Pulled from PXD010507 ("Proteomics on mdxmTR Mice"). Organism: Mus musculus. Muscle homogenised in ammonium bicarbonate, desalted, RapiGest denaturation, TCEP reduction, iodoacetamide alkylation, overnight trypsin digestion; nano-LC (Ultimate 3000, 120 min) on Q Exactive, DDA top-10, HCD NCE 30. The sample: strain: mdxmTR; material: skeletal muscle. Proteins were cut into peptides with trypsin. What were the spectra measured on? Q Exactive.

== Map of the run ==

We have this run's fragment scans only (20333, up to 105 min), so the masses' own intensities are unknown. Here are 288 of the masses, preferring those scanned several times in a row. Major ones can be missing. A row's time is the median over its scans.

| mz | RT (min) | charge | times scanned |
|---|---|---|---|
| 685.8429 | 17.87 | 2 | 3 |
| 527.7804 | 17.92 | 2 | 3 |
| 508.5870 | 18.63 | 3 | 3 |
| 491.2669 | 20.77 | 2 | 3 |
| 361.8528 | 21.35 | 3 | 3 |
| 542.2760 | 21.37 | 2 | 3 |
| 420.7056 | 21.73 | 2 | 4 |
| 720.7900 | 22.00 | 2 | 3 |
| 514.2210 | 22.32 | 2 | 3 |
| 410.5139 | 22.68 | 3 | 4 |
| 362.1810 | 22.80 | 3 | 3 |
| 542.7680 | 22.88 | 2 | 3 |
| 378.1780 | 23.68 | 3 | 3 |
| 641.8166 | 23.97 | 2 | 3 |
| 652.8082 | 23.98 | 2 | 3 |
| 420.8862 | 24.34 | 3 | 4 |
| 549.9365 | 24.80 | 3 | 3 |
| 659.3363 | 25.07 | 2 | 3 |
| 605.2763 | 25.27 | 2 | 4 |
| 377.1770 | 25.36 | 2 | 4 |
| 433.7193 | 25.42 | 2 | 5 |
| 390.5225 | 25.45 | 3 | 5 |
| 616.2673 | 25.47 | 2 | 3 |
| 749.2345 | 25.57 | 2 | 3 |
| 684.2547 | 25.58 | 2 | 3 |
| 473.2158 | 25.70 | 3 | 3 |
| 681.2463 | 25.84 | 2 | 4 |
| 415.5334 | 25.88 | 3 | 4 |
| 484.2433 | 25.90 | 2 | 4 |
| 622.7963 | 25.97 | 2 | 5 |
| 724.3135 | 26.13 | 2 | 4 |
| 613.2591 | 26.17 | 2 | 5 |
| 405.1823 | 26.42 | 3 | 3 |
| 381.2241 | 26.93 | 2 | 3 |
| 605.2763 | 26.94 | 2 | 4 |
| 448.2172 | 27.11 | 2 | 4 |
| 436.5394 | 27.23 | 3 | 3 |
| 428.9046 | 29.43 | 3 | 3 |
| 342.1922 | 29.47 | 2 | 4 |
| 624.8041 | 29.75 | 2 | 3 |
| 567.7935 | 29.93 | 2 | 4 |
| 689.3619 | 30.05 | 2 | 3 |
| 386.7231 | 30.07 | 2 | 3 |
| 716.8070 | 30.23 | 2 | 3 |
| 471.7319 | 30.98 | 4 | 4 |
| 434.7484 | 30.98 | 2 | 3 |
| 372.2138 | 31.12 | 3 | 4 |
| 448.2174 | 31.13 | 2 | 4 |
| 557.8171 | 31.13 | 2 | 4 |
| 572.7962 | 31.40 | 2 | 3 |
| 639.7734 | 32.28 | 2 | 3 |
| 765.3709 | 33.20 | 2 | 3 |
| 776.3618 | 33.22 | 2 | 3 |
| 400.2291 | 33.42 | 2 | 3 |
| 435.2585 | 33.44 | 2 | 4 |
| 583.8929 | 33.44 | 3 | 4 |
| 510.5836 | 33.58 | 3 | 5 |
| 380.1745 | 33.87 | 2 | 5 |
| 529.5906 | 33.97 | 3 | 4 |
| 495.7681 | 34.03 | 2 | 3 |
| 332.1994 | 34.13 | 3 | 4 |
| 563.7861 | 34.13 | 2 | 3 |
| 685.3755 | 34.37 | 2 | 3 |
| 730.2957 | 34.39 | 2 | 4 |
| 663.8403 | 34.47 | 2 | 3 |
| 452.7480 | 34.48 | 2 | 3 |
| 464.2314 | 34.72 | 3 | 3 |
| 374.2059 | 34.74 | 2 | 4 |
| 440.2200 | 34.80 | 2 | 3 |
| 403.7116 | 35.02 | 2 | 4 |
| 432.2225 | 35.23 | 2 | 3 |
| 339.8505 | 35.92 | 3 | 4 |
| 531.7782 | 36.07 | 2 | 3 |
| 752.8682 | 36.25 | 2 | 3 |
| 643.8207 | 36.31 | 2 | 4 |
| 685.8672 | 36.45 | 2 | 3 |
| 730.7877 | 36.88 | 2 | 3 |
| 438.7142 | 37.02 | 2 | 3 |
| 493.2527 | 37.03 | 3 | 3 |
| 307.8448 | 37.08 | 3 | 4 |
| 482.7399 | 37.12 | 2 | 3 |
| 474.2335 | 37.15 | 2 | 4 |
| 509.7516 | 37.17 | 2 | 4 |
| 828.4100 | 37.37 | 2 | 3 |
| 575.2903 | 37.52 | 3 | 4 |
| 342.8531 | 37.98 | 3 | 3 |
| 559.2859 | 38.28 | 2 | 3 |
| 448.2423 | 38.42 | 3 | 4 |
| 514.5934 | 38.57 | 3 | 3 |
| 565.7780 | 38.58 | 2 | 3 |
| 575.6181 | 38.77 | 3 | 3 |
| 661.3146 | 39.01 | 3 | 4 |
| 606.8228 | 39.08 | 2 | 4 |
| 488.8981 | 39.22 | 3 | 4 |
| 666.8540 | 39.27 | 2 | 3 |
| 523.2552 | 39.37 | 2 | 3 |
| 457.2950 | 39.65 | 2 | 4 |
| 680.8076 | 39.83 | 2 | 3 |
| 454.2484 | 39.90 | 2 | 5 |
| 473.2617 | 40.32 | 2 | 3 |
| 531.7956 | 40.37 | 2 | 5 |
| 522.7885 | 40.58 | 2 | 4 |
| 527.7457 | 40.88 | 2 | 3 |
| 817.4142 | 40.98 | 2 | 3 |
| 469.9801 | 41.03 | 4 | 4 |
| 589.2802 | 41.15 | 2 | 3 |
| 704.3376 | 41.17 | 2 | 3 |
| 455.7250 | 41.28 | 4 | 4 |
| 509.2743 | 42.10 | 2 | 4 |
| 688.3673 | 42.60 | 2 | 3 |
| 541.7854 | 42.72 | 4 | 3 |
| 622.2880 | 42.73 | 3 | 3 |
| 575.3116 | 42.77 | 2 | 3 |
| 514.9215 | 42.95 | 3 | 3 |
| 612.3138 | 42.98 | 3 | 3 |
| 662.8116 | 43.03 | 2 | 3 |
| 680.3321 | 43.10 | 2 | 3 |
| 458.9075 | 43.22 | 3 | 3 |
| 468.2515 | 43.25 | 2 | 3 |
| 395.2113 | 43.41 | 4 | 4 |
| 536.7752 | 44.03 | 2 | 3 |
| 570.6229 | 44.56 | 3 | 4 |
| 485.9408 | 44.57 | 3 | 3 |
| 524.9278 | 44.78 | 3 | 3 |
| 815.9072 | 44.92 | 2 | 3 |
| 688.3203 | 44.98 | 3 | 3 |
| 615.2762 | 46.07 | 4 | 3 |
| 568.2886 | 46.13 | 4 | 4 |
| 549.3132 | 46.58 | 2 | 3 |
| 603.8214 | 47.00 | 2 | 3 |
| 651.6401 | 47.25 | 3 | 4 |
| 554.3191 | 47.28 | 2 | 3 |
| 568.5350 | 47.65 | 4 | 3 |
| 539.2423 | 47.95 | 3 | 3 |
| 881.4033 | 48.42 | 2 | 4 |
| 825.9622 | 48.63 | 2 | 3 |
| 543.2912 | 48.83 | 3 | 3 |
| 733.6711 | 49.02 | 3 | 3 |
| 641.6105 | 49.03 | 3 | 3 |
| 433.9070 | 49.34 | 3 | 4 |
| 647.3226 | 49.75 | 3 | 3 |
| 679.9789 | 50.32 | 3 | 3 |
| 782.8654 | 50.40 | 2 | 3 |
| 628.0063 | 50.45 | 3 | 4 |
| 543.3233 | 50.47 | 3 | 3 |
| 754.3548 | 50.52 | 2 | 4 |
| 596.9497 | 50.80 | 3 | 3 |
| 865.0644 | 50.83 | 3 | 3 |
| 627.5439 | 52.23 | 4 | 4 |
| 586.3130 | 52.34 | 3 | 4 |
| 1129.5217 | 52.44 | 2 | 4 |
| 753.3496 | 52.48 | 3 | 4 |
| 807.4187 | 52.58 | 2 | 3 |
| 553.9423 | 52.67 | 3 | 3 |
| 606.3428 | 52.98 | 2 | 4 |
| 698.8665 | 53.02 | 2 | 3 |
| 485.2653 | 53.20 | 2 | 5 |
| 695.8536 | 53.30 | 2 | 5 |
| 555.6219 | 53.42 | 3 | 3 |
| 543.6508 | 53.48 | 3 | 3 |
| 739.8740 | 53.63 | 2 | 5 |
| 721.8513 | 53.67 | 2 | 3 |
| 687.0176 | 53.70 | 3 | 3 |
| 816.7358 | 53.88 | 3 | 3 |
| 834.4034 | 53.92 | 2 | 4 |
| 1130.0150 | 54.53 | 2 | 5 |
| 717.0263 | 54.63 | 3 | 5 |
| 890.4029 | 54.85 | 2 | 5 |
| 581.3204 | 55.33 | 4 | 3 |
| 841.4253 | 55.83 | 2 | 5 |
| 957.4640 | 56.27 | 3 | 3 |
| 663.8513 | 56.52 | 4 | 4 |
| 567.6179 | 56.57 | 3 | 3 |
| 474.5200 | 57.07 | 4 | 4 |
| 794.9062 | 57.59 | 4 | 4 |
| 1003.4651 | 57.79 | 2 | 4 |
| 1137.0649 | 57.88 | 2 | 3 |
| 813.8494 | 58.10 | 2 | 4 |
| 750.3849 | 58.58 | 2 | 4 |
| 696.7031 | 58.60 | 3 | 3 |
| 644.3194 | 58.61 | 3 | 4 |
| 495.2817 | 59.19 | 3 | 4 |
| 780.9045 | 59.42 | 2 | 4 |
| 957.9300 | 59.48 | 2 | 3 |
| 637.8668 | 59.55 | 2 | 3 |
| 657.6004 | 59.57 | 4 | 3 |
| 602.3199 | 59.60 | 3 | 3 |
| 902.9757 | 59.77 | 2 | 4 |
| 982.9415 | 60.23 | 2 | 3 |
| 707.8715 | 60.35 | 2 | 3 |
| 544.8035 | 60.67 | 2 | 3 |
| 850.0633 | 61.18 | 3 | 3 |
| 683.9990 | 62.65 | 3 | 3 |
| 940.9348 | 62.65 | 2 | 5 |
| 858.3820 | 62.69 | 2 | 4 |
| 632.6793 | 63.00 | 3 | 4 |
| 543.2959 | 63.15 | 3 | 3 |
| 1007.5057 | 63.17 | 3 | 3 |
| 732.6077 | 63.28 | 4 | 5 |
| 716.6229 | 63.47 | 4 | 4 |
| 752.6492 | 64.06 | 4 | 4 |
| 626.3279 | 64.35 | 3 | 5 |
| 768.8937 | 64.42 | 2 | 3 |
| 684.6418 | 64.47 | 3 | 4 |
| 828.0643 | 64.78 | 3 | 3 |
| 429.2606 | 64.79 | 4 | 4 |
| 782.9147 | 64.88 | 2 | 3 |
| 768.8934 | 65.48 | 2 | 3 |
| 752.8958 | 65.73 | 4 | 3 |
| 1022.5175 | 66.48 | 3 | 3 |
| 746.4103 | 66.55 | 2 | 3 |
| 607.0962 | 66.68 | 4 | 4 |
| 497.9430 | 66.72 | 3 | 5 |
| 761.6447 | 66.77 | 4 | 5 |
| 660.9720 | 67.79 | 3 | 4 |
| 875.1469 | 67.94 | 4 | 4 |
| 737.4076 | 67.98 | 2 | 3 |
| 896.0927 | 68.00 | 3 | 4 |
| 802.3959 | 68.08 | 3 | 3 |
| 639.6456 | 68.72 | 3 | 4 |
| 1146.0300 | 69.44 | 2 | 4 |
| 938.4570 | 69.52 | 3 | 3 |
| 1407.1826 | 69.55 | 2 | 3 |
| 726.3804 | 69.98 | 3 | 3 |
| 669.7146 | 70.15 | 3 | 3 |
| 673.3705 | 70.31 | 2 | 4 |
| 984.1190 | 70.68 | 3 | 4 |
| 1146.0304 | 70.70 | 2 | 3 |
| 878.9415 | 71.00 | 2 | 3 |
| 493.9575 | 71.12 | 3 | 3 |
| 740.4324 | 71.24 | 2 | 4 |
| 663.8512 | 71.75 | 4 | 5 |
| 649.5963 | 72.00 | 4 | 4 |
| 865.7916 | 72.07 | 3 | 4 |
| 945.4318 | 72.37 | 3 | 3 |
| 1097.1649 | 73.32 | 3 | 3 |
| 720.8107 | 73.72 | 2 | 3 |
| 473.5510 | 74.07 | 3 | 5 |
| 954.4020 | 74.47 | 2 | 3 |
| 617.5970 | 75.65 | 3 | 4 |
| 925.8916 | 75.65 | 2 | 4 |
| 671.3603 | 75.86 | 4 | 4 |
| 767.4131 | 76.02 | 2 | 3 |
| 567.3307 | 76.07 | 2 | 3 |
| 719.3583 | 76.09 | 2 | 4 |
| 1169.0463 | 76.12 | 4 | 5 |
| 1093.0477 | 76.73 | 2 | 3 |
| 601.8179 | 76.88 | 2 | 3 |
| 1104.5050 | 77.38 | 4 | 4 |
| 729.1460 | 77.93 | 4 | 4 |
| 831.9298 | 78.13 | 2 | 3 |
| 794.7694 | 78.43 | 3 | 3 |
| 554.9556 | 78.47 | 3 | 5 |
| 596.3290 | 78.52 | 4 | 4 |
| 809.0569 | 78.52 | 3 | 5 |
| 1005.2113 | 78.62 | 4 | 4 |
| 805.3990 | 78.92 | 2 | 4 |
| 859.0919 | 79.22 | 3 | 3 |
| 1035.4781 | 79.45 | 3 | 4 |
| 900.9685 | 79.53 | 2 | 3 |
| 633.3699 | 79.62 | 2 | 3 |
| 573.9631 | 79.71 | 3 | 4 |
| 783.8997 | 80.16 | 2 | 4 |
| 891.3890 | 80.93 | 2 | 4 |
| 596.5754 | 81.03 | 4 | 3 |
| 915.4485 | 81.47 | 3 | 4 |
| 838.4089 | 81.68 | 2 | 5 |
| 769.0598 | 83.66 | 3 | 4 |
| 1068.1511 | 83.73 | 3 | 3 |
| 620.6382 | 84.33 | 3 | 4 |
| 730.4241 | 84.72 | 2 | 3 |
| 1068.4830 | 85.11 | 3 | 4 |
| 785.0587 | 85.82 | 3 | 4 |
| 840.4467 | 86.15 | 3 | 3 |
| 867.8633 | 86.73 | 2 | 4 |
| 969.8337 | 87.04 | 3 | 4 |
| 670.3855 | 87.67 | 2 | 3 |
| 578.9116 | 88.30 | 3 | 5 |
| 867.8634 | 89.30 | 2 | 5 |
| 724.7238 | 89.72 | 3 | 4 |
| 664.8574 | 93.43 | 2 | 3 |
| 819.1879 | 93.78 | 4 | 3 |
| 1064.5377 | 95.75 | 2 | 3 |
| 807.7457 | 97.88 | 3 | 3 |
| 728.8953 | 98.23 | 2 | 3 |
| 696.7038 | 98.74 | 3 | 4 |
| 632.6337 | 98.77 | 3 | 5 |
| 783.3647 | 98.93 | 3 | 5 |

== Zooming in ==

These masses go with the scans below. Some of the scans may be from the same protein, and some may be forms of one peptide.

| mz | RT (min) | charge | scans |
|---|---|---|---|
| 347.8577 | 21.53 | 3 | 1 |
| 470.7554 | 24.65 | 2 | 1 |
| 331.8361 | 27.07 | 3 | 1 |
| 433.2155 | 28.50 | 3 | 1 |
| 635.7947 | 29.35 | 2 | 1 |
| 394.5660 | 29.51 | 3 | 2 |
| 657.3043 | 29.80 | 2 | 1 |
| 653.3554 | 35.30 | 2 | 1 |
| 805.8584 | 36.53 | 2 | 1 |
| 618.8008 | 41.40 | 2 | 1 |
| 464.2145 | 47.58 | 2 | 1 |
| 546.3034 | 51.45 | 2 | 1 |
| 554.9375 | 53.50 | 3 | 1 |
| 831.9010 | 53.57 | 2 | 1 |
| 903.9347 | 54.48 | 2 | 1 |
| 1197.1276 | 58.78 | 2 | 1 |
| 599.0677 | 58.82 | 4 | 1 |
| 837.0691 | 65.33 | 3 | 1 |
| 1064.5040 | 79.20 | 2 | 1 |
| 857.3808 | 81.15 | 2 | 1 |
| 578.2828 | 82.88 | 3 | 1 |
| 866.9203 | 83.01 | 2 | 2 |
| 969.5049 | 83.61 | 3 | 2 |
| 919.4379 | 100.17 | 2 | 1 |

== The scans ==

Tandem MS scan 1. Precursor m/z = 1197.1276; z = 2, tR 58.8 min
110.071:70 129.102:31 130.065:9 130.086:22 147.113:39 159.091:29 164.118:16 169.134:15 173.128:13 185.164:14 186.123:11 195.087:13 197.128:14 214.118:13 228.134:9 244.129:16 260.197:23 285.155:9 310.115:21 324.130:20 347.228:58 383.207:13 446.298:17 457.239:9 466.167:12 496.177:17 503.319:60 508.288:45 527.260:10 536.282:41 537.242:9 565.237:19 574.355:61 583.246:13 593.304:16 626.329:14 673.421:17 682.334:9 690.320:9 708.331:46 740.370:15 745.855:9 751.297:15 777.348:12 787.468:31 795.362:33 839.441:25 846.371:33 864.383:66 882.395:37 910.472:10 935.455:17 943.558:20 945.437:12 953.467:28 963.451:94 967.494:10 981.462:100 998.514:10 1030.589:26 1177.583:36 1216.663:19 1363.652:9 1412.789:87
Leading candidate: VLGEHGDSSVPVWSGVNVAGVSLK
Est. probability: 0.99
Also possible: none close
Protein: L-lactate dehydrogenase A chain (Ldha, P06151)
Assignments:
147.113	y1 +K
260.197	y2 +L
347.228	y3 +S
446.298	y4 +V
503.319	y5 +G
574.355	y6 +A
673.421	y7 +V
787.468	y8 +N
943.558	y10 +GV
1030.589	y11 +S
1216.663	y12 +W
1412.789	y14 +PV
536.282	b5
593.304	b6 +G
708.331	b7 +D
795.362	b8 +S
882.395	b9 +S
981.462	b10 +V
1177.583	b12 +PV
1363.652	b13 +W
682.334	b13++
129.102	y1-H2O
130.086	y1-NH3
690.320	b7-H2O
777.348	b8-H2O
864.383	b9-H2O
963.451	b10-H2O
185.164	a2
508.288	a5
953.467	a10
169.134	VP-CO internal
186.123	VN-CO internal
195.087	HG internal
197.128	VP internal
214.118	VN internal
228.134	VAG internal
244.129	SGV internal
285.155	NVA internal
310.115	HGD internal
324.130	GEH internal
383.207	PVW internal
527.260	PVWSG internal
626.329	PVWSGV internal
110.071	imm. H
159.091	imm. W

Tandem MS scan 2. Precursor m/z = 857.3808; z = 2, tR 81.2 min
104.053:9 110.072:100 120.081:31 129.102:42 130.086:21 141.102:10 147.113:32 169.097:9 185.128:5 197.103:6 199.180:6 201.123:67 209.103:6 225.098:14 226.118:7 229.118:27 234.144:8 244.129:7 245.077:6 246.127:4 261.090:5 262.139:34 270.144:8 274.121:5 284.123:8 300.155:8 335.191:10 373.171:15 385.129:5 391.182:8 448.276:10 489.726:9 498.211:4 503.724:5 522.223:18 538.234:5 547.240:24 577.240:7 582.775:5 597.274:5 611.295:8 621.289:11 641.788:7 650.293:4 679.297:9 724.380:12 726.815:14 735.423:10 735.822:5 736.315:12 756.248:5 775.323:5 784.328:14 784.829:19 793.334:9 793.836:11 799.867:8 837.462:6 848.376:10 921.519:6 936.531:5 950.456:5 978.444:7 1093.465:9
Leading candidate: DLADELALVDVMEDK with a calcium ion in place of two protons (+37.947 Da); the site is not settled
Est. probability: 0.90
Also possible: none close
Protein: L-lactate dehydrogenase A chain (Ldha, P06151)
Assignments:
147.113	y1 +K
262.139	y2 +D
391.182	y3 +E
522.223	y4 +M
621.289	y5 +V
736.315	y6 +D
799.867	y14++
229.118	b2 +DL
300.155	b3 +A
978.444	b9
1093.465	b10 +D
129.102	y1-H2O
130.086	y1-NH3
244.129	y2-H2O
373.171	y3-H2O
201.123	a2
848.376	precursor-H2O++
104.053	imm. M

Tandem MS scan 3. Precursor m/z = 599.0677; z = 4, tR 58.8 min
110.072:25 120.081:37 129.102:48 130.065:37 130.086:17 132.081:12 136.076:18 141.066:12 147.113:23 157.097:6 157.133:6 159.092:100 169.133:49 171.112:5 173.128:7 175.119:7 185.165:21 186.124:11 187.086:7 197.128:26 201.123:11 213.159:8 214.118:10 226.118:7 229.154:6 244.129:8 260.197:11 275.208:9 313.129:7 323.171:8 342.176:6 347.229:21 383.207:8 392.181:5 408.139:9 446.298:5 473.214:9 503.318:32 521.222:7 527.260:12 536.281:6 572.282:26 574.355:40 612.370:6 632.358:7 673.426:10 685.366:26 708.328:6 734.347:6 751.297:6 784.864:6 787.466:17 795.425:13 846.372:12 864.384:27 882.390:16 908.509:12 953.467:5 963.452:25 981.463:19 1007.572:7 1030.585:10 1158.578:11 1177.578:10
The same neutral mass as scan 1, at another charge and at about the same time. Recurring here: that scan's y2, y3, y4, y5, y6, y7, y8 and y11.
Leading candidate: VLGEHGDSSVPVWSGVNVAGVSLK
Est. probability: 0.99
Also possible: none close
Protein: L-lactate dehydrogenase A chain (Ldha, P06151)
Assignments:
147.113	y1 +K
260.197	y2 +L
347.229	y3 +S
446.298	y4 +V
503.318	y5 +G
574.355	y6 +A
673.426	y7 +V
787.466	y8 +N
1030.585	y11 +SGV
213.159	b2 +VL
536.281	b5 +GEH
708.328	b7 +GD
882.390	b9 +SS
981.463	b10 +V
1177.578	b12 +PV
129.102	y1-H2O
130.086	y1-NH3
864.384	b9-H2O
963.452	b10-H2O
185.165	a2
953.467	a10
157.097	GV internal
169.133	VP-CO internal
171.112	LG internal
173.128	SL-CO internal
186.124	VN-CO internal
197.128	VP internal
201.123	SL internal
214.118	VN internal
226.118	SGV-H2O internal
244.129	SGV internal
342.176	NVAG internal
383.207	PVW internal
527.260	PVWSG internal
110.072	imm. H
159.092	imm. W

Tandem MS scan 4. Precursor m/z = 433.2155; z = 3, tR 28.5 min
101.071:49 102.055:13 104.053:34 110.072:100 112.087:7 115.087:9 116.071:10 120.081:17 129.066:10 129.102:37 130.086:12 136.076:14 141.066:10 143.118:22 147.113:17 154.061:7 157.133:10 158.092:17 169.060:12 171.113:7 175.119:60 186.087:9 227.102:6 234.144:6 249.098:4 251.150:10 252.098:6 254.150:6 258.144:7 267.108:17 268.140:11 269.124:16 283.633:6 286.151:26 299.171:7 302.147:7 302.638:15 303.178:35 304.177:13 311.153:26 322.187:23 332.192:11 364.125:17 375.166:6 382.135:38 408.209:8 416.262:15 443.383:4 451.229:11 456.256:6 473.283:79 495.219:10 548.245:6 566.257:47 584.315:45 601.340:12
Leading candidate: ALHEDMQGLQR
Est. probability: 0.99
Also possible: none close
Protein: Smoothelin-like protein 2 (Smtnl2, Q8CI12)
Assignments:
175.119	y1 +R
303.178	y2 +Q
416.262	y3 +L
473.283	y4 +G
601.340	y5 +Q
322.187	b3 +ALH
451.229	b4 +E
566.257	b5 +D
283.633	b5++
158.092	y1-NH3
286.151	y2-NH3
456.256	y4-NH3
584.315	y5-NH3
304.177	b3-H2O
548.245	b5-H2O
157.133	a2
143.118	GL-CO internal
171.113	GL internal
186.087	QG internal
249.098	HE-H2O internal
251.150	LH internal
267.108	HE internal
299.171	QGL internal
364.125	HED-H2O internal
382.135	HED internal
495.219	LHED internal
101.071	imm. Q
102.055	imm. E
104.053	imm. M
110.072	imm. H
112.087	imm. R-NH3

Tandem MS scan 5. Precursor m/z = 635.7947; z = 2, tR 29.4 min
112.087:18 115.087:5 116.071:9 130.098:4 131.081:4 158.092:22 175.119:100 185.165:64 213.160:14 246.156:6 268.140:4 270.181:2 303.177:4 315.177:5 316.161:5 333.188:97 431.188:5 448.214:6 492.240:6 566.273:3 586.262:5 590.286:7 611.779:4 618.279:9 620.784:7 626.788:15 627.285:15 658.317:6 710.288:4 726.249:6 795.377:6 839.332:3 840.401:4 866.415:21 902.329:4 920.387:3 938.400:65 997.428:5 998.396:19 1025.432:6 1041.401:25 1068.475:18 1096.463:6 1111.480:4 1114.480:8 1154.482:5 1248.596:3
Leading candidate: not identified

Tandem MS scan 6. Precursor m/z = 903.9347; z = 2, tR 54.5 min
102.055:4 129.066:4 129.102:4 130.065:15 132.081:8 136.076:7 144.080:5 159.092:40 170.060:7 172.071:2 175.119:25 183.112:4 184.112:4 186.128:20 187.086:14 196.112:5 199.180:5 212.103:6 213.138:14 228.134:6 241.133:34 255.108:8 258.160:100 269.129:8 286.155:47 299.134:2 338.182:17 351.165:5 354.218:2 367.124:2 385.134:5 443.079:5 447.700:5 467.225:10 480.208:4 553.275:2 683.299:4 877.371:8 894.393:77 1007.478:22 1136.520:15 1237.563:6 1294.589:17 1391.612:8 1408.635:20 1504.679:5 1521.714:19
Leading candidate: WVLNGTELPNSEEYR
Est. probability: 0.99
Also possible: none close
Protein: Titin (Ttn, A2ASS6)
Assignments:
175.119	y1 +R
338.182	y2 +Y
467.225	y3 +E
683.299	y5 +SE
894.393	y7 +PN
447.700	y7++
1007.478	y8 +L
1136.520	y9 +E
1237.563	y10 +T
1294.589	y11 +G
1408.635	y12 +N
1521.714	y13 +L
286.155	b2 +WV
877.371	y7-NH3
1391.612	y12-NH3
1504.679	y13-NH3
553.275	b5-NH3
258.160	a2
172.071	NG internal
212.103	PN internal
228.134	LN internal
299.134	PNS internal
102.055	imm. E
136.076	imm. Y
159.092	imm. W

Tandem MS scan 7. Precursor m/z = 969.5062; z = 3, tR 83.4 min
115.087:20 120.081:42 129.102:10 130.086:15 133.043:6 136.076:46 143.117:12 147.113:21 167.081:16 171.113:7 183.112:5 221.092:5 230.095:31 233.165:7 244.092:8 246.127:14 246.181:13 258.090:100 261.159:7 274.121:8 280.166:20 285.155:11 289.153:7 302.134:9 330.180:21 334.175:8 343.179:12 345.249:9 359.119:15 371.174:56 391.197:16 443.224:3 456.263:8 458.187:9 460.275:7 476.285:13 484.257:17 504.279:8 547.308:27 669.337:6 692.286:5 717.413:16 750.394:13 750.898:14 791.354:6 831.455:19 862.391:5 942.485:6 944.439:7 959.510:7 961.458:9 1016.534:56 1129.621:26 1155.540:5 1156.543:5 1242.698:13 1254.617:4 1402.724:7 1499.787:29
Leading candidate: GLYGINEDVFLSVPC[Carbamidomethyl]ILGQNGISDVVK
Est. probability: 0.99
Also possible: none close
Protein: L-lactate dehydrogenase A chain (Ldha, P06151)
Assignments:
147.113	y1 +K
246.181	y2 +V
345.249	y3 +V
460.275	y4 +D
547.308	y5 +S
717.413	y7 +GI
831.455	y8 +N
959.510	y9 +Q
1016.534	y10 +G
1129.621	y11 +L
1242.698	y12 +I
1402.724	y13 +C[Carbamidomethyl]
1499.787	y14 +P
750.394	y14++
171.113	b2 +GL
334.175	b3 +Y
391.197	b4 +G
504.279	b5 +I
862.391	b8 +NED
961.458	b9 +V
129.102	y1-H2O
130.086	y1-NH3
942.485	y9-NH3
944.439	b9-NH3
143.117	a2
476.285	a5
221.092	YG internal
230.095	PC[Carbamidomethyl]-CO internal
233.165	FL-CO internal
244.092	NE internal
246.127	C[Carbamidomethyl]I-CO internal
258.090	PC[Carbamidomethyl] internal
261.159	FL internal
274.121	C[Carbamidomethyl]I internal
285.155	GIN internal
302.134	SDV internal
359.119	NED internal
371.174	PC[Carbamidomethyl]I internal
458.187	NEDV internal
484.257	PC[Carbamidomethyl]IL internal
669.337	PC[Carbamidomethyl]ILGQ internal
120.081	imm. F
133.043	imm. C(cam)
136.076	imm. Y
750.898	y14++ 13C

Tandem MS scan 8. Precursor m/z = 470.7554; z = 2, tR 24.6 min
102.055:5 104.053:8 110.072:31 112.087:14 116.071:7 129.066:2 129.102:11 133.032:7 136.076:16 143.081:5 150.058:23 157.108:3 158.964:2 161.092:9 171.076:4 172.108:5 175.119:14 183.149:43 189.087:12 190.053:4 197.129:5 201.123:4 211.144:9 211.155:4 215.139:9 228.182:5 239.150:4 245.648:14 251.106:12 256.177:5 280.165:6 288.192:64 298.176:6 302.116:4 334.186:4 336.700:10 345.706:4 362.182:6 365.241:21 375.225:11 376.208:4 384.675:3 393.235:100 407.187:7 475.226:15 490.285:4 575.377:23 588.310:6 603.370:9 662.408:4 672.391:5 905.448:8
Leading candidate: RVHPISTM
Est. probability: 0.99
Also possible: none close
Protein: L-lactate dehydrogenase A chain (Ldha, P06151)
Assignments:
150.058	y1 +M
251.106	y2 +T
256.177	b2 +RV
393.235	b3 +H
490.285	b4 +P
245.648	b4++
603.370	b5 +I
345.706	b6++ +S
239.150	b2-NH3
375.225	b3-H2O
376.208	b3-NH3
672.391	b6-H2O
336.700	b6-H2O++
228.182	a2
365.241	a3
575.377	a5
161.092	ST-CO internal
171.076	ST-H2O internal
183.149	PI-CO internal
189.087	ST internal
201.123	IS internal
211.144	PI internal
280.165	PIS-H2O internal
298.176	PIS internal
334.186	VHP internal
104.053	imm. M
110.072	imm. H
112.087	imm. R-NH3

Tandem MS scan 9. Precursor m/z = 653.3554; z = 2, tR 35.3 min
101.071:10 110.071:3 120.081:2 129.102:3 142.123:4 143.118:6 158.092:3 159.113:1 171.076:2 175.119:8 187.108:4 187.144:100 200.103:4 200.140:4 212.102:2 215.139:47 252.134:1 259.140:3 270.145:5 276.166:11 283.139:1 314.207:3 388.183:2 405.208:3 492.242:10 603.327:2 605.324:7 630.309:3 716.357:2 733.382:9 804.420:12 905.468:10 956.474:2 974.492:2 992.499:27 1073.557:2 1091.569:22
Leading candidate: TIVSTAQISETR
Est. probability: 0.99
Also possible: none close
Protein: Titin (Ttn, A2ASS6)
Assignments:
175.119	y1 +R
276.166	y2 +T
405.208	y3 +E
492.242	y4 +S
605.324	y5 +I
733.382	y6 +Q
804.420	y7 +A
905.468	y8 +T
992.499	y9 +S
1091.569	y10 +V
215.139	b2 +TI
314.207	b3 +V
158.092	y1-NH3
259.140	y2-NH3
388.183	y3-NH3
716.357	y6-NH3
974.492	y9-H2O
1073.557	y10-H2O
187.144	a2
159.113	VS-CO internal
187.108	VS internal
200.103	AQ internal
101.071	imm. Q

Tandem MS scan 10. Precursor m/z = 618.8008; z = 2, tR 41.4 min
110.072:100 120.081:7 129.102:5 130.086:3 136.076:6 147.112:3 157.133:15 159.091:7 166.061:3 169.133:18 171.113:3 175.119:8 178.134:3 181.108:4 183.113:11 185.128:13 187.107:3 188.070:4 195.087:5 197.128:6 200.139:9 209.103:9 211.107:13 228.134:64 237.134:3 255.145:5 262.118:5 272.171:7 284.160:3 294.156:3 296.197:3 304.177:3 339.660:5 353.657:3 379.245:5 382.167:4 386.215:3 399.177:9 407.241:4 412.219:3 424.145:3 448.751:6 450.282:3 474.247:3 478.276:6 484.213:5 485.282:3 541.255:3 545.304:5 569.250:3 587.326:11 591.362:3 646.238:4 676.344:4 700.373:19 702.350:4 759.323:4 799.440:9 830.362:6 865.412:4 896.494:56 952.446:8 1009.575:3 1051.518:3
Leading candidate: LGVHALSC[Carbamidomethyl]HGW
Est. probability: 0.90
Also possible: none close
Protein: L-lactate dehydrogenase A chain (Ldha, P06151)
Assignments:
262.118	y2 +GW
399.177	y3 +H
646.238	y5 +SC[Carbamidomethyl]
759.323	y6 +L
830.362	y7 +A
484.213	y8++ +H
171.113	b2 +LG
407.241	b4 +VH
478.276	b5 +A
591.362	b6 +L
379.245	a4
450.282	a5
294.156	GVH internal
110.072	imm. H
159.091	imm. W

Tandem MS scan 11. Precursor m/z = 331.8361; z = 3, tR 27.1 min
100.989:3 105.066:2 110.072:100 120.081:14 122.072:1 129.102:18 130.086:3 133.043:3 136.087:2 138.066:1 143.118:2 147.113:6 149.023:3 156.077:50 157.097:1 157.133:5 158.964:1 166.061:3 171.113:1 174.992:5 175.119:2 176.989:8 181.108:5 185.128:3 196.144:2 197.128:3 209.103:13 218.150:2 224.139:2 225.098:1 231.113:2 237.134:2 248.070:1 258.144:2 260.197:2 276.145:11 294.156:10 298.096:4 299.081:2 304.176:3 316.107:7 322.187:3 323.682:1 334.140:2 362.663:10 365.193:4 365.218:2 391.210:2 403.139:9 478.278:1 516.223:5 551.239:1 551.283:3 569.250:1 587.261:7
Compared with scan 10, the neutral mass is about 243.10 Da lighter. Shared peaks include that scan's b2 and b5. Moved by the same mass, divided by the ion's charge: that scan's y3 to 156.077 (y1 here), y5 to 403.139 (y3 here), y6 to 516.223 (y4 here), y7 to 587.261 (y5 here), y8++ to 362.663 (y6++ here).
Leading candidate: LGVHALSC[Carbamidomethyl]H
Est. probability: 0.99
Also possible: none close
Protein: L-lactate dehydrogenase A chain (Ldha, P06151)
Assignments:
156.077	y1 +H
316.107	y2 +C[Carbamidomethyl]
403.139	y3 +S
516.223	y4 +L
587.261	y5 +A
362.663	y6++ +H
171.113	b2 +LG
478.278	b5 +VHA
138.066	y1-H2O
298.096	y2-H2O
569.250	y5-H2O
143.118	a2
129.102	GV-CO internal
157.097	GV internal
157.133	AL-CO internal
181.108	HA-CO internal
185.128	AL internal
209.103	HA internal
237.134	VH internal
248.070	SC[Carbamidomethyl] internal
294.156	GVH internal
322.187	HAL internal
365.193	GVHA internal
110.072	imm. H
133.043	imm. C(cam)

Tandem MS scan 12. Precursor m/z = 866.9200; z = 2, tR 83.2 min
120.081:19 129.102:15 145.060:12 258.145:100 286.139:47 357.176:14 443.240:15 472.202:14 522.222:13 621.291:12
Leading candidate: [Carbamidomethyl]-DLADELALVDVMEDK
Est. probability: 0.40
Also possible: none close
Protein: L-lactate dehydrogenase A chain (Ldha, P06151), if the peptide is right
Assignments:
522.222	y4
621.291	y5 +V
286.139	b2 +[Carbamidomethyl]-DL
357.176	b3 +A
472.202	b4 +D
129.102	y1-H2O
145.060	a1
258.145	a2

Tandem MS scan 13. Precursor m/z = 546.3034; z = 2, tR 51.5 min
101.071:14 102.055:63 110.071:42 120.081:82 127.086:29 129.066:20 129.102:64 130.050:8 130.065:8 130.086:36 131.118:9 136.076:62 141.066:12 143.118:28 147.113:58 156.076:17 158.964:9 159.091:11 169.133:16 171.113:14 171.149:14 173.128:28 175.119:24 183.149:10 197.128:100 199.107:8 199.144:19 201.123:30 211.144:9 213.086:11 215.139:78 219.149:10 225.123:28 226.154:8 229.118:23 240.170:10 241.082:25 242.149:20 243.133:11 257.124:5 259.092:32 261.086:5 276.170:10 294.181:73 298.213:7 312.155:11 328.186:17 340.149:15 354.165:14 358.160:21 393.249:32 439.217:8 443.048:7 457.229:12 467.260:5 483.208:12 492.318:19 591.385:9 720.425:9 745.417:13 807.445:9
Leading candidate: ELEEVVVFK
Est. probability: 0.99
Also possible: none close
Protein: Titin (Ttn, A2ASS6)
Assignments:
147.113	y1 +K
294.181	y2 +F
393.249	y3 +V
492.318	y4 +V
591.385	y5 +V
720.425	y6 +E
243.133	b2 +EL
129.102	y1-H2O
130.086	y1-NH3
276.170	y2-H2O
225.123	b2-H2O
354.165	b3-H2O
483.208	b4-H2O
102.055	a1
215.139	a2
298.213	VVV internal
328.186	EVV internal
340.149	EEV-H2O internal
358.160	EEV internal
457.229	EEVV internal
120.081	imm. F

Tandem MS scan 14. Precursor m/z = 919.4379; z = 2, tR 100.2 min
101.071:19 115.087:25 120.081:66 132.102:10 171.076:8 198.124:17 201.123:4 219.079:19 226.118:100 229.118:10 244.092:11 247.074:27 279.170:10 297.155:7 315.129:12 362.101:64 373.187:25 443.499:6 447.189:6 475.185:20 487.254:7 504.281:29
Leading candidate: DMDLIDVNEAFAPQFL
Est. probability: 0.90
Also possible: none close
Protein: 3-ketoacyl-CoA thiolase, mitochondrial (Acaa2, Q8BWT1)
Assignments:
132.102	y1 +L
279.170	y2 +F
504.281	y4 +PQ
247.074	b2 +DM
362.101	b3 +D
475.185	b4 +L
487.254	y4-NH3
219.079	a2
447.189	a4
198.124	PQ-CO internal
201.123	DL-CO internal
226.118	PQ internal
229.118	DL internal
244.092	NE internal
297.155	APQ internal
315.129	NEA internal
373.187	PQF internal
101.071	imm. Q
120.081	imm. F

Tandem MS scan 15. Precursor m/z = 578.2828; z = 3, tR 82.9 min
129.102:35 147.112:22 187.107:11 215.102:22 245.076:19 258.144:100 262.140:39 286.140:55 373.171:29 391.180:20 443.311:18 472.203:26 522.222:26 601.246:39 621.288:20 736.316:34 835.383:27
Against scan 2, the neutral mass is about 19.08 Da heavier. Shared peaks include that scan's y1, y2, y3, y4, y5 and y6.
Leading candidate: [Carbamidomethyl]-DLADELALVDVMEDK
Est. probability: 0.75
Also possible: none close
Protein: L-lactate dehydrogenase A chain (Ldha, P06151), if the peptide is right
Assignments:
147.112	y1 +K
262.140	y2 +D
391.180	y3 +E
522.222	y4 +M
621.288	y5 +V
736.316	y6 +D
835.383	y7 +V
286.140	b2 +[Carbamidomethyl]-DL
472.203	b4 +AD
601.246	b5 +E
129.102	y1-H2O
373.171	y3-H2O
258.144	a2
187.107	VD-CO internal
215.102	VD internal
245.076	DE internal

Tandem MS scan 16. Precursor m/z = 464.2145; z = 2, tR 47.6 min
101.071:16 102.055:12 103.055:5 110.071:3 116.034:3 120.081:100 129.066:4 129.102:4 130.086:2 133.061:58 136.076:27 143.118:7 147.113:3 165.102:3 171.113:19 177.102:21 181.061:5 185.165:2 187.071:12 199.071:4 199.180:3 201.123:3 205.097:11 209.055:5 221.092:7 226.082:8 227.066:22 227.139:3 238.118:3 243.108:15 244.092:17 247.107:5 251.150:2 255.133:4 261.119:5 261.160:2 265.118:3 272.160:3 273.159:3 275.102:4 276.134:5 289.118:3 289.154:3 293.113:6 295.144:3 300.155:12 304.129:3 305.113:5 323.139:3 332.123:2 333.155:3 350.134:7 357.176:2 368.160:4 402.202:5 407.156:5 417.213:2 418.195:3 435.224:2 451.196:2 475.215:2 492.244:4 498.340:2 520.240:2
Leading candidate: DAGLYTC[Carbamidomethyl]K
Est. probability: 0.65
Also possible: none close
Protein: Titin (Ttn, A2ASS6) (or a close relative), if the peptide is right
Assignments:
147.113	y1 +K
187.071	b2 +DA
244.092	b3 +G
357.176	b4 +L
520.240	b5 +Y
129.102	y1-H2O
130.086	y1-NH3
226.082	b3-H2O
492.244	a5
136.076	imm. Y

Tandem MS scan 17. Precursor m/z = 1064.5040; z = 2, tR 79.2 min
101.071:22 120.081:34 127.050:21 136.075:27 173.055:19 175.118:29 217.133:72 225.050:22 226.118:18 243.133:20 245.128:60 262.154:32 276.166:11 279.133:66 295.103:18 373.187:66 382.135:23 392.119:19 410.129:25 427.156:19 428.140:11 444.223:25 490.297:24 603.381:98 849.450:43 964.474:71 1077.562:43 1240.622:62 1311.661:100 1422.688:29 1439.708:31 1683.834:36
Leading candidate: GDGTNPFQAYLDMDLTLTR
Est. probability: 0.99
Also possible: none close
Protein: Reticulon-2 (Rtn2, O70622)
Assignments:
175.118	y1 +R
276.166	y2 +T
490.297	y4 +TL
603.381	y5 +L
849.450	y7 +MD
964.474	y8 +D
1077.562	y9 +L
1240.622	y10 +Y
1311.661	y11 +A
1439.708	y12 +Q
1683.834	y14 +PF
173.055	b2 +GD
1422.688	y12-NH3
427.156	b5-H2O
428.140	b5-NH3
217.133	PF-CO internal
245.128	PF internal
373.187	PFQ internal
444.223	PFQA internal
101.071	imm. Q
120.081	imm. F
136.075	imm. Y

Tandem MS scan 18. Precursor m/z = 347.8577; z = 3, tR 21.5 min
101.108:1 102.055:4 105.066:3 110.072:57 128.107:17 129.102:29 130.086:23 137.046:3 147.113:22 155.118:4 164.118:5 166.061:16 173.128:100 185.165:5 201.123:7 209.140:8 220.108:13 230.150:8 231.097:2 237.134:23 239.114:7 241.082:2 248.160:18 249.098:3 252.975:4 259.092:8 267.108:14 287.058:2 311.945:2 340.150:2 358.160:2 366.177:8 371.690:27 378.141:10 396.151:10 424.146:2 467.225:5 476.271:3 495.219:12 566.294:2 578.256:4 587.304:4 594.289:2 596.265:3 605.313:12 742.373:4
Leading candidate: SIVHEEVTK
Est. probability: 0.99
Also possible: none close
Protein: Titin (Ttn, A2ASS6)
Assignments:
147.113	y1 +K
248.160	y2 +T
476.271	y4 +EV
605.313	y5 +E
742.373	y6 +H
371.690	y6++
201.123	b2 +SI
566.294	b5 +VHE
129.102	y1-H2O
130.086	y1-NH3
230.150	y2-H2O
587.304	y5-H2O
173.128	a2
209.140	VH-CO internal
231.097	EE-CO internal
237.134	VH internal
239.114	HE-CO internal
241.082	EE-H2O internal
249.098	HE-H2O internal
259.092	EE internal
267.108	HE internal
340.150	EEV-H2O internal
358.160	EEV internal
366.177	VHE internal
378.141	HEE-H2O internal
396.151	HEE internal
495.219	VHEE internal
101.108	imm. K
102.055	imm. E
110.072	imm. H

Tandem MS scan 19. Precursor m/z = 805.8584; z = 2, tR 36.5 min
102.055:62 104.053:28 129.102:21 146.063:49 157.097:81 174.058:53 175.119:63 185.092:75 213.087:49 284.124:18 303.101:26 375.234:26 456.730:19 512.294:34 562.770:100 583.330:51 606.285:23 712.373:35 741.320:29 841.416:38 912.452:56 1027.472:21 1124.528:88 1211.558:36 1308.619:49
Leading candidate: [Acetyl]-MEPSPDAEEAHTVR
Est. probability: 0.99
Also possible: none close
Protein: Smoothelin-like protein 2 (Smtnl2, Q8CI12)
Assignments:
175.119	y1 +R
375.234	y3 +TV
512.294	y4 +H
583.330	y5 +A
712.373	y6 +E
841.416	y7 +E
912.452	y8 +A
456.730	y8++
1027.472	y9 +D
1124.528	y10 +P
562.770	y10++
1211.558	y11 +S
606.285	y11++
1308.619	y12 +P
174.058	b1 +[Acetyl]-M
303.101	b2 +E
146.063	a1
157.097	PS-CO internal
185.092	PS internal
213.087	PD internal
284.124	PDA internal
102.055	imm. E
104.053	imm. M

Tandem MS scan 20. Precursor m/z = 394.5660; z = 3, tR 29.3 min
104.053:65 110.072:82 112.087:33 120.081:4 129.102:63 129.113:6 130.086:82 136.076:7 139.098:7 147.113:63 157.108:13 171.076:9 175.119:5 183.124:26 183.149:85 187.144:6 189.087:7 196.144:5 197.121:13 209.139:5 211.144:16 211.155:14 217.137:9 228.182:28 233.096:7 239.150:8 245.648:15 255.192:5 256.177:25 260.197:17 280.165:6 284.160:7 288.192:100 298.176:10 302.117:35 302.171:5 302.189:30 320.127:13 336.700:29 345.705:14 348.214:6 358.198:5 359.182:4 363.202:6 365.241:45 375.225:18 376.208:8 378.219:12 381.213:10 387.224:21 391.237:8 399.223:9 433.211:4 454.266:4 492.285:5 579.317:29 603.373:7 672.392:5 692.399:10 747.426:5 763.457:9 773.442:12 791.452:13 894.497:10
Against scan 8, this peptide measures about 241.18 Da heavier. Shared peaks include scan 8's b2, b4++, b5 and b6++. Shifted by that mass: that scan's y1 to 391.237 (y3 here), y2 to 492.285 (y4 here).
Leading candidate: RVHPISTMIK
Est. probability: 0.99
Also possible: none close
Protein: L-lactate dehydrogenase A chain (Ldha, P06151)
Assignments:
147.113	y1 +K
260.197	y2 +I
391.237	y3 +M
492.285	y4 +T
579.317	y5 +S
692.399	y6 +I
256.177	b2 +RV
197.121	b3++ +H
245.648	b4++ +P
603.373	b5 +I
302.189	b5++
345.705	b6++ +S
791.452	b7 +T
129.102	y1-H2O
130.086	y1-NH3
239.150	b2-NH3
120.081	b2-NH3++
375.225	b3-H2O
376.208	b3-NH3
672.392	b6-H2O
336.700	b6-H2O++
773.442	b7-H2O
387.224	b7-H2O++
129.113	a1
228.182	a2
365.241	a3
763.457	a7
171.076	ST-H2O internal
183.149	PI-CO internal
189.087	ST internal
211.144	PI internal
233.096	TM internal
280.165	PIS-H2O internal
284.160	IST-H2O internal
298.176	PIS internal
302.117	STM-H2O internal
302.171	IST internal
320.127	STM internal
399.223	PIST internal
433.211	ISTM internal
104.053	imm. M
110.072	imm. H
112.087	imm. R-NH3

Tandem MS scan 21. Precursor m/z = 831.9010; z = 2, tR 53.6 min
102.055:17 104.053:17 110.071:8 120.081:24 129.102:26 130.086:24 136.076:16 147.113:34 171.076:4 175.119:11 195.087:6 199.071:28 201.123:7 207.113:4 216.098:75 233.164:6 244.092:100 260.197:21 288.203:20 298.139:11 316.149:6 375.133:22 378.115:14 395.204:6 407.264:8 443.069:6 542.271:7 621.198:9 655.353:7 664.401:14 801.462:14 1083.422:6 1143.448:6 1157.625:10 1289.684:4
Leading candidate: [Carbamidomethyl]-GEMMDLQHGSLFLK
Est. probability: 0.70
Also possible: none close
Protein: L-lactate dehydrogenase A chain (Ldha, P06151), if the peptide is right
Assignments:
147.113	y1 +K
260.197	y2 +L
407.264	y3 +F
664.401	y6 +GSL
801.462	y7 +H
1157.625	y10 +DLQ
244.092	b2 +[Carbamidomethyl]-GE
375.133	b3 +M
621.198	b5 +MD
1143.448	b10
129.102	y1-H2O
130.086	y1-NH3
216.098	a2
195.087	HG internal
201.123	SL internal
378.115	MMD internal
395.204	HGSL internal
102.055	imm. E
104.053	imm. M
110.071	imm. H
120.081	imm. F

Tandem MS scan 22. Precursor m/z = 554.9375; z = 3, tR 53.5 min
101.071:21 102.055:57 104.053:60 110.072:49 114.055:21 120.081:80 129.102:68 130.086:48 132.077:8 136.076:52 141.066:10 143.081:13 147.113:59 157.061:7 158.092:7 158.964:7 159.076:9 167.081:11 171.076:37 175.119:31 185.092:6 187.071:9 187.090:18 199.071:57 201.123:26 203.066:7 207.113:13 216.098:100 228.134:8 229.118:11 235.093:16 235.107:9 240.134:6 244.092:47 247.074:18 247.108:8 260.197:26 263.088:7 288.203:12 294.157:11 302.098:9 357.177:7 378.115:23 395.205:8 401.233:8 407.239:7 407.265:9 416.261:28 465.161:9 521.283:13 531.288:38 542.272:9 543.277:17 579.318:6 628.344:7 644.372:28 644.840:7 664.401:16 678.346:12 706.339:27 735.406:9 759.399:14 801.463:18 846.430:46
Leading candidate: [Carbamidomethyl]-GEMMDLQHGSLFLK
Est. probability: 0.70
Also possible: none close
Protein: L-lactate dehydrogenase A chain (Ldha, P06151), if the peptide is right
Assignments:
147.113	y1 +K
260.197	y2 +L
407.265	y3 +F
664.401	y6 +GSL
801.463	y7 +H
401.233	y7++
579.318	y10++ +DLQ
644.840	y11++ +M
244.092	b2 +[Carbamidomethyl]-GE
129.102	y1-H2O
130.086	y1-NH3
216.098	a2
357.177	DLQ internal
378.115	MMD internal
395.205	HGSL internal
101.071	imm. Q
102.055	imm. E
104.053	imm. M
110.072	imm. H
120.081	imm. F

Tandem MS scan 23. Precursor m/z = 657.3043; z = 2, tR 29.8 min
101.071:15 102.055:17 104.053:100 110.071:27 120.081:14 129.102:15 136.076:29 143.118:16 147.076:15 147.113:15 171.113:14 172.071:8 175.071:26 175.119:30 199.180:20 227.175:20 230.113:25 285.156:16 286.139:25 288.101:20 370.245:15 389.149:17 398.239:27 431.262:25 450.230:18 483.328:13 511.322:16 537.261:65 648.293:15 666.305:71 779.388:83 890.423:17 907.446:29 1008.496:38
Leading candidate: SSMTQLESSTSR
Est. probability: 0.99
Also possible: none close
Protein: Titin (Ttn, A2ASS6)
Assignments:
175.119	y1 +R
450.230	y4 +STS
537.261	y5 +S
666.305	y6 +E
779.388	y7 +L
907.446	y8 +Q
1008.496	y9 +T
175.071	b2 +SS
890.423	y8-NH3
288.101	b3-H2O
389.149	b4-H2O
147.076	a2
230.113	TQ internal
101.071	imm. Q
102.055	imm. E
104.053	imm. M

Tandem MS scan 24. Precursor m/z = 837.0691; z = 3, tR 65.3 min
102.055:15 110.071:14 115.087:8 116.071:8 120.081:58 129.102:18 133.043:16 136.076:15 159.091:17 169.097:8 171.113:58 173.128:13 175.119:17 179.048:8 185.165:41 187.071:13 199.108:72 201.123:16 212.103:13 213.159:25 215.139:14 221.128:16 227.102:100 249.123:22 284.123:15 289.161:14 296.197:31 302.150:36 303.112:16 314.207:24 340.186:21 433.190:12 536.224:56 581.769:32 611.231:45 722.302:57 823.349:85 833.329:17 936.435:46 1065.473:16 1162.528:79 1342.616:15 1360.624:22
Leading candidate: VLTVAC[Carbamidomethyl]AFTGEPTPEITWSC[Carbamidomethyl]GGR
Est. probability: 0.99
Also possible: none close
Protein: Titin (Ttn, A2ASS6)
Assignments:
175.119	y1 +R
289.161	y3 +GG
536.224	y5 +SC[Carbamidomethyl]
722.302	y6 +W
823.349	y7 +T
936.435	y8 +I
1065.473	y9 +E
1162.528	y10 +P
581.769	y10++
1360.624	y12 +PT
213.159	b2 +VL
314.207	b3 +T
1342.616	y12-H2O
296.197	b3-H2O
185.165	a2
171.113	VA internal
173.128	TV-CO internal
187.071	GE internal
199.108	PT internal
201.123	TV internal
215.139	LT internal
221.128	FT-CO internal
227.102	EP internal
249.123	FT internal
284.123	GEP internal
303.112	AC[Carbamidomethyl]A internal
340.186	PEI internal
102.055	imm. E
120.081	imm. F
133.043	imm. C(cam)
159.091	imm. W

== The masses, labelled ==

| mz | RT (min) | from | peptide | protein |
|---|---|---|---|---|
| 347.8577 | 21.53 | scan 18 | SIVHEEVTK | Ttn |
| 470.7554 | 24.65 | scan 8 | RVHPISTM | Ldha |
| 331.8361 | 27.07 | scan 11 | LGVHALSC[Carbamidomethyl]H | Ldha |
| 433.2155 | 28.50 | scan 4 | ALHEDMQGLQR | Smtnl2 |
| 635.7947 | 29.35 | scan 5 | unknown | - |
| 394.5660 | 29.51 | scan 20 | RVHPISTMIK | Ldha |
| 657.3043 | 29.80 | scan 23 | SSMTQLESSTSR | Ttn |
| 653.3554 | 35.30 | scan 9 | TIVSTAQISETR | Ttn |
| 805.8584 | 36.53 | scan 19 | [Acetyl]-MEPSPDAEEAHTVR | Smtnl2 |
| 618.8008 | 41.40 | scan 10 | LGVHALSC[Carbamidomethyl]HGW | Ldha |
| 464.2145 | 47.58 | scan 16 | DAGLYTC[Carbamidomethyl]K (uncertain) | Ttn (or a close relative), if the peptide is right |
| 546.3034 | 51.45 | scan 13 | ELEEVVVFK | Ttn |
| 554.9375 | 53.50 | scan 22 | [Carbamidomethyl]-GEMMDLQHGSLFLK (uncertain) | Ldha, if the peptide is right |
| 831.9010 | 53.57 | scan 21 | [Carbamidomethyl]-GEMMDLQHGSLFLK (uncertain) | Ldha, if the peptide is right |
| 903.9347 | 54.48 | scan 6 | WVLNGTELPNSEEYR | Ttn |
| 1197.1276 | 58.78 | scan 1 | VLGEHGDSSVPVWSGVNVAGVSLK | Ldha |
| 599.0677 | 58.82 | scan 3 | VLGEHGDSSVPVWSGVNVAGVSLK | Ldha |
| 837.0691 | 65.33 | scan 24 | VLTVAC[Carbamidomethyl]AFTGEPTPEITWSC[Carbamidomethyl]GGR | Ttn |
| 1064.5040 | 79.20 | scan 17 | GDGTNPFQAYLDMDLTLTR | Rtn2 |
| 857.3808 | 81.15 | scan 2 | DLADELALVDVMEDK and a calcium ion in place of two protons (+37.947 Da), position not fixed by the fragments | Ldha |
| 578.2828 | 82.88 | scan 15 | [Carbamidomethyl]-DLADELALVDVMEDK (uncertain) | Ldha, if the peptide is right |
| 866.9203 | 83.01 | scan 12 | [Carbamidomethyl]-DLADELALVDVMEDK (only a guess) | Ldha, if the peptide is right |
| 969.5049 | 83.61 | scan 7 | GLYGINEDVFLSVPC[Carbamidomethyl]ILGQNGISDVVK | Ldha |
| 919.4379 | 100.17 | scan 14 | DMDLIDVNEAFAPQFL | Acaa2 |

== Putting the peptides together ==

- Scans 1, 2, 3, 7, 8, 10, 11 and 20: 7 peptides of L-lactate dehydrogenase A chain (Ldha, P06151). These scans cover residues 43-57, 178-212 and 269-305 of its 332 residues. Scans 12, 15, 21 and 22 may belong here too.
- Scans 4 and 19: 2 peptides of Smoothelin-like protein 2 (Smtnl2, Q8CI12). These scans cover residues 1-14 and 30-40 of its 456 residues.
- Scans 6, 9, 13, 18, 23 and 24: 6 peptides of Titin (Ttn, A2ASS6). These scans cover residues 206-217, 10777-10785, 34808-34816, 34859-34873, 35096-35107 and 35134-35156 of its 35213 residues. Scan 16 may belong here too.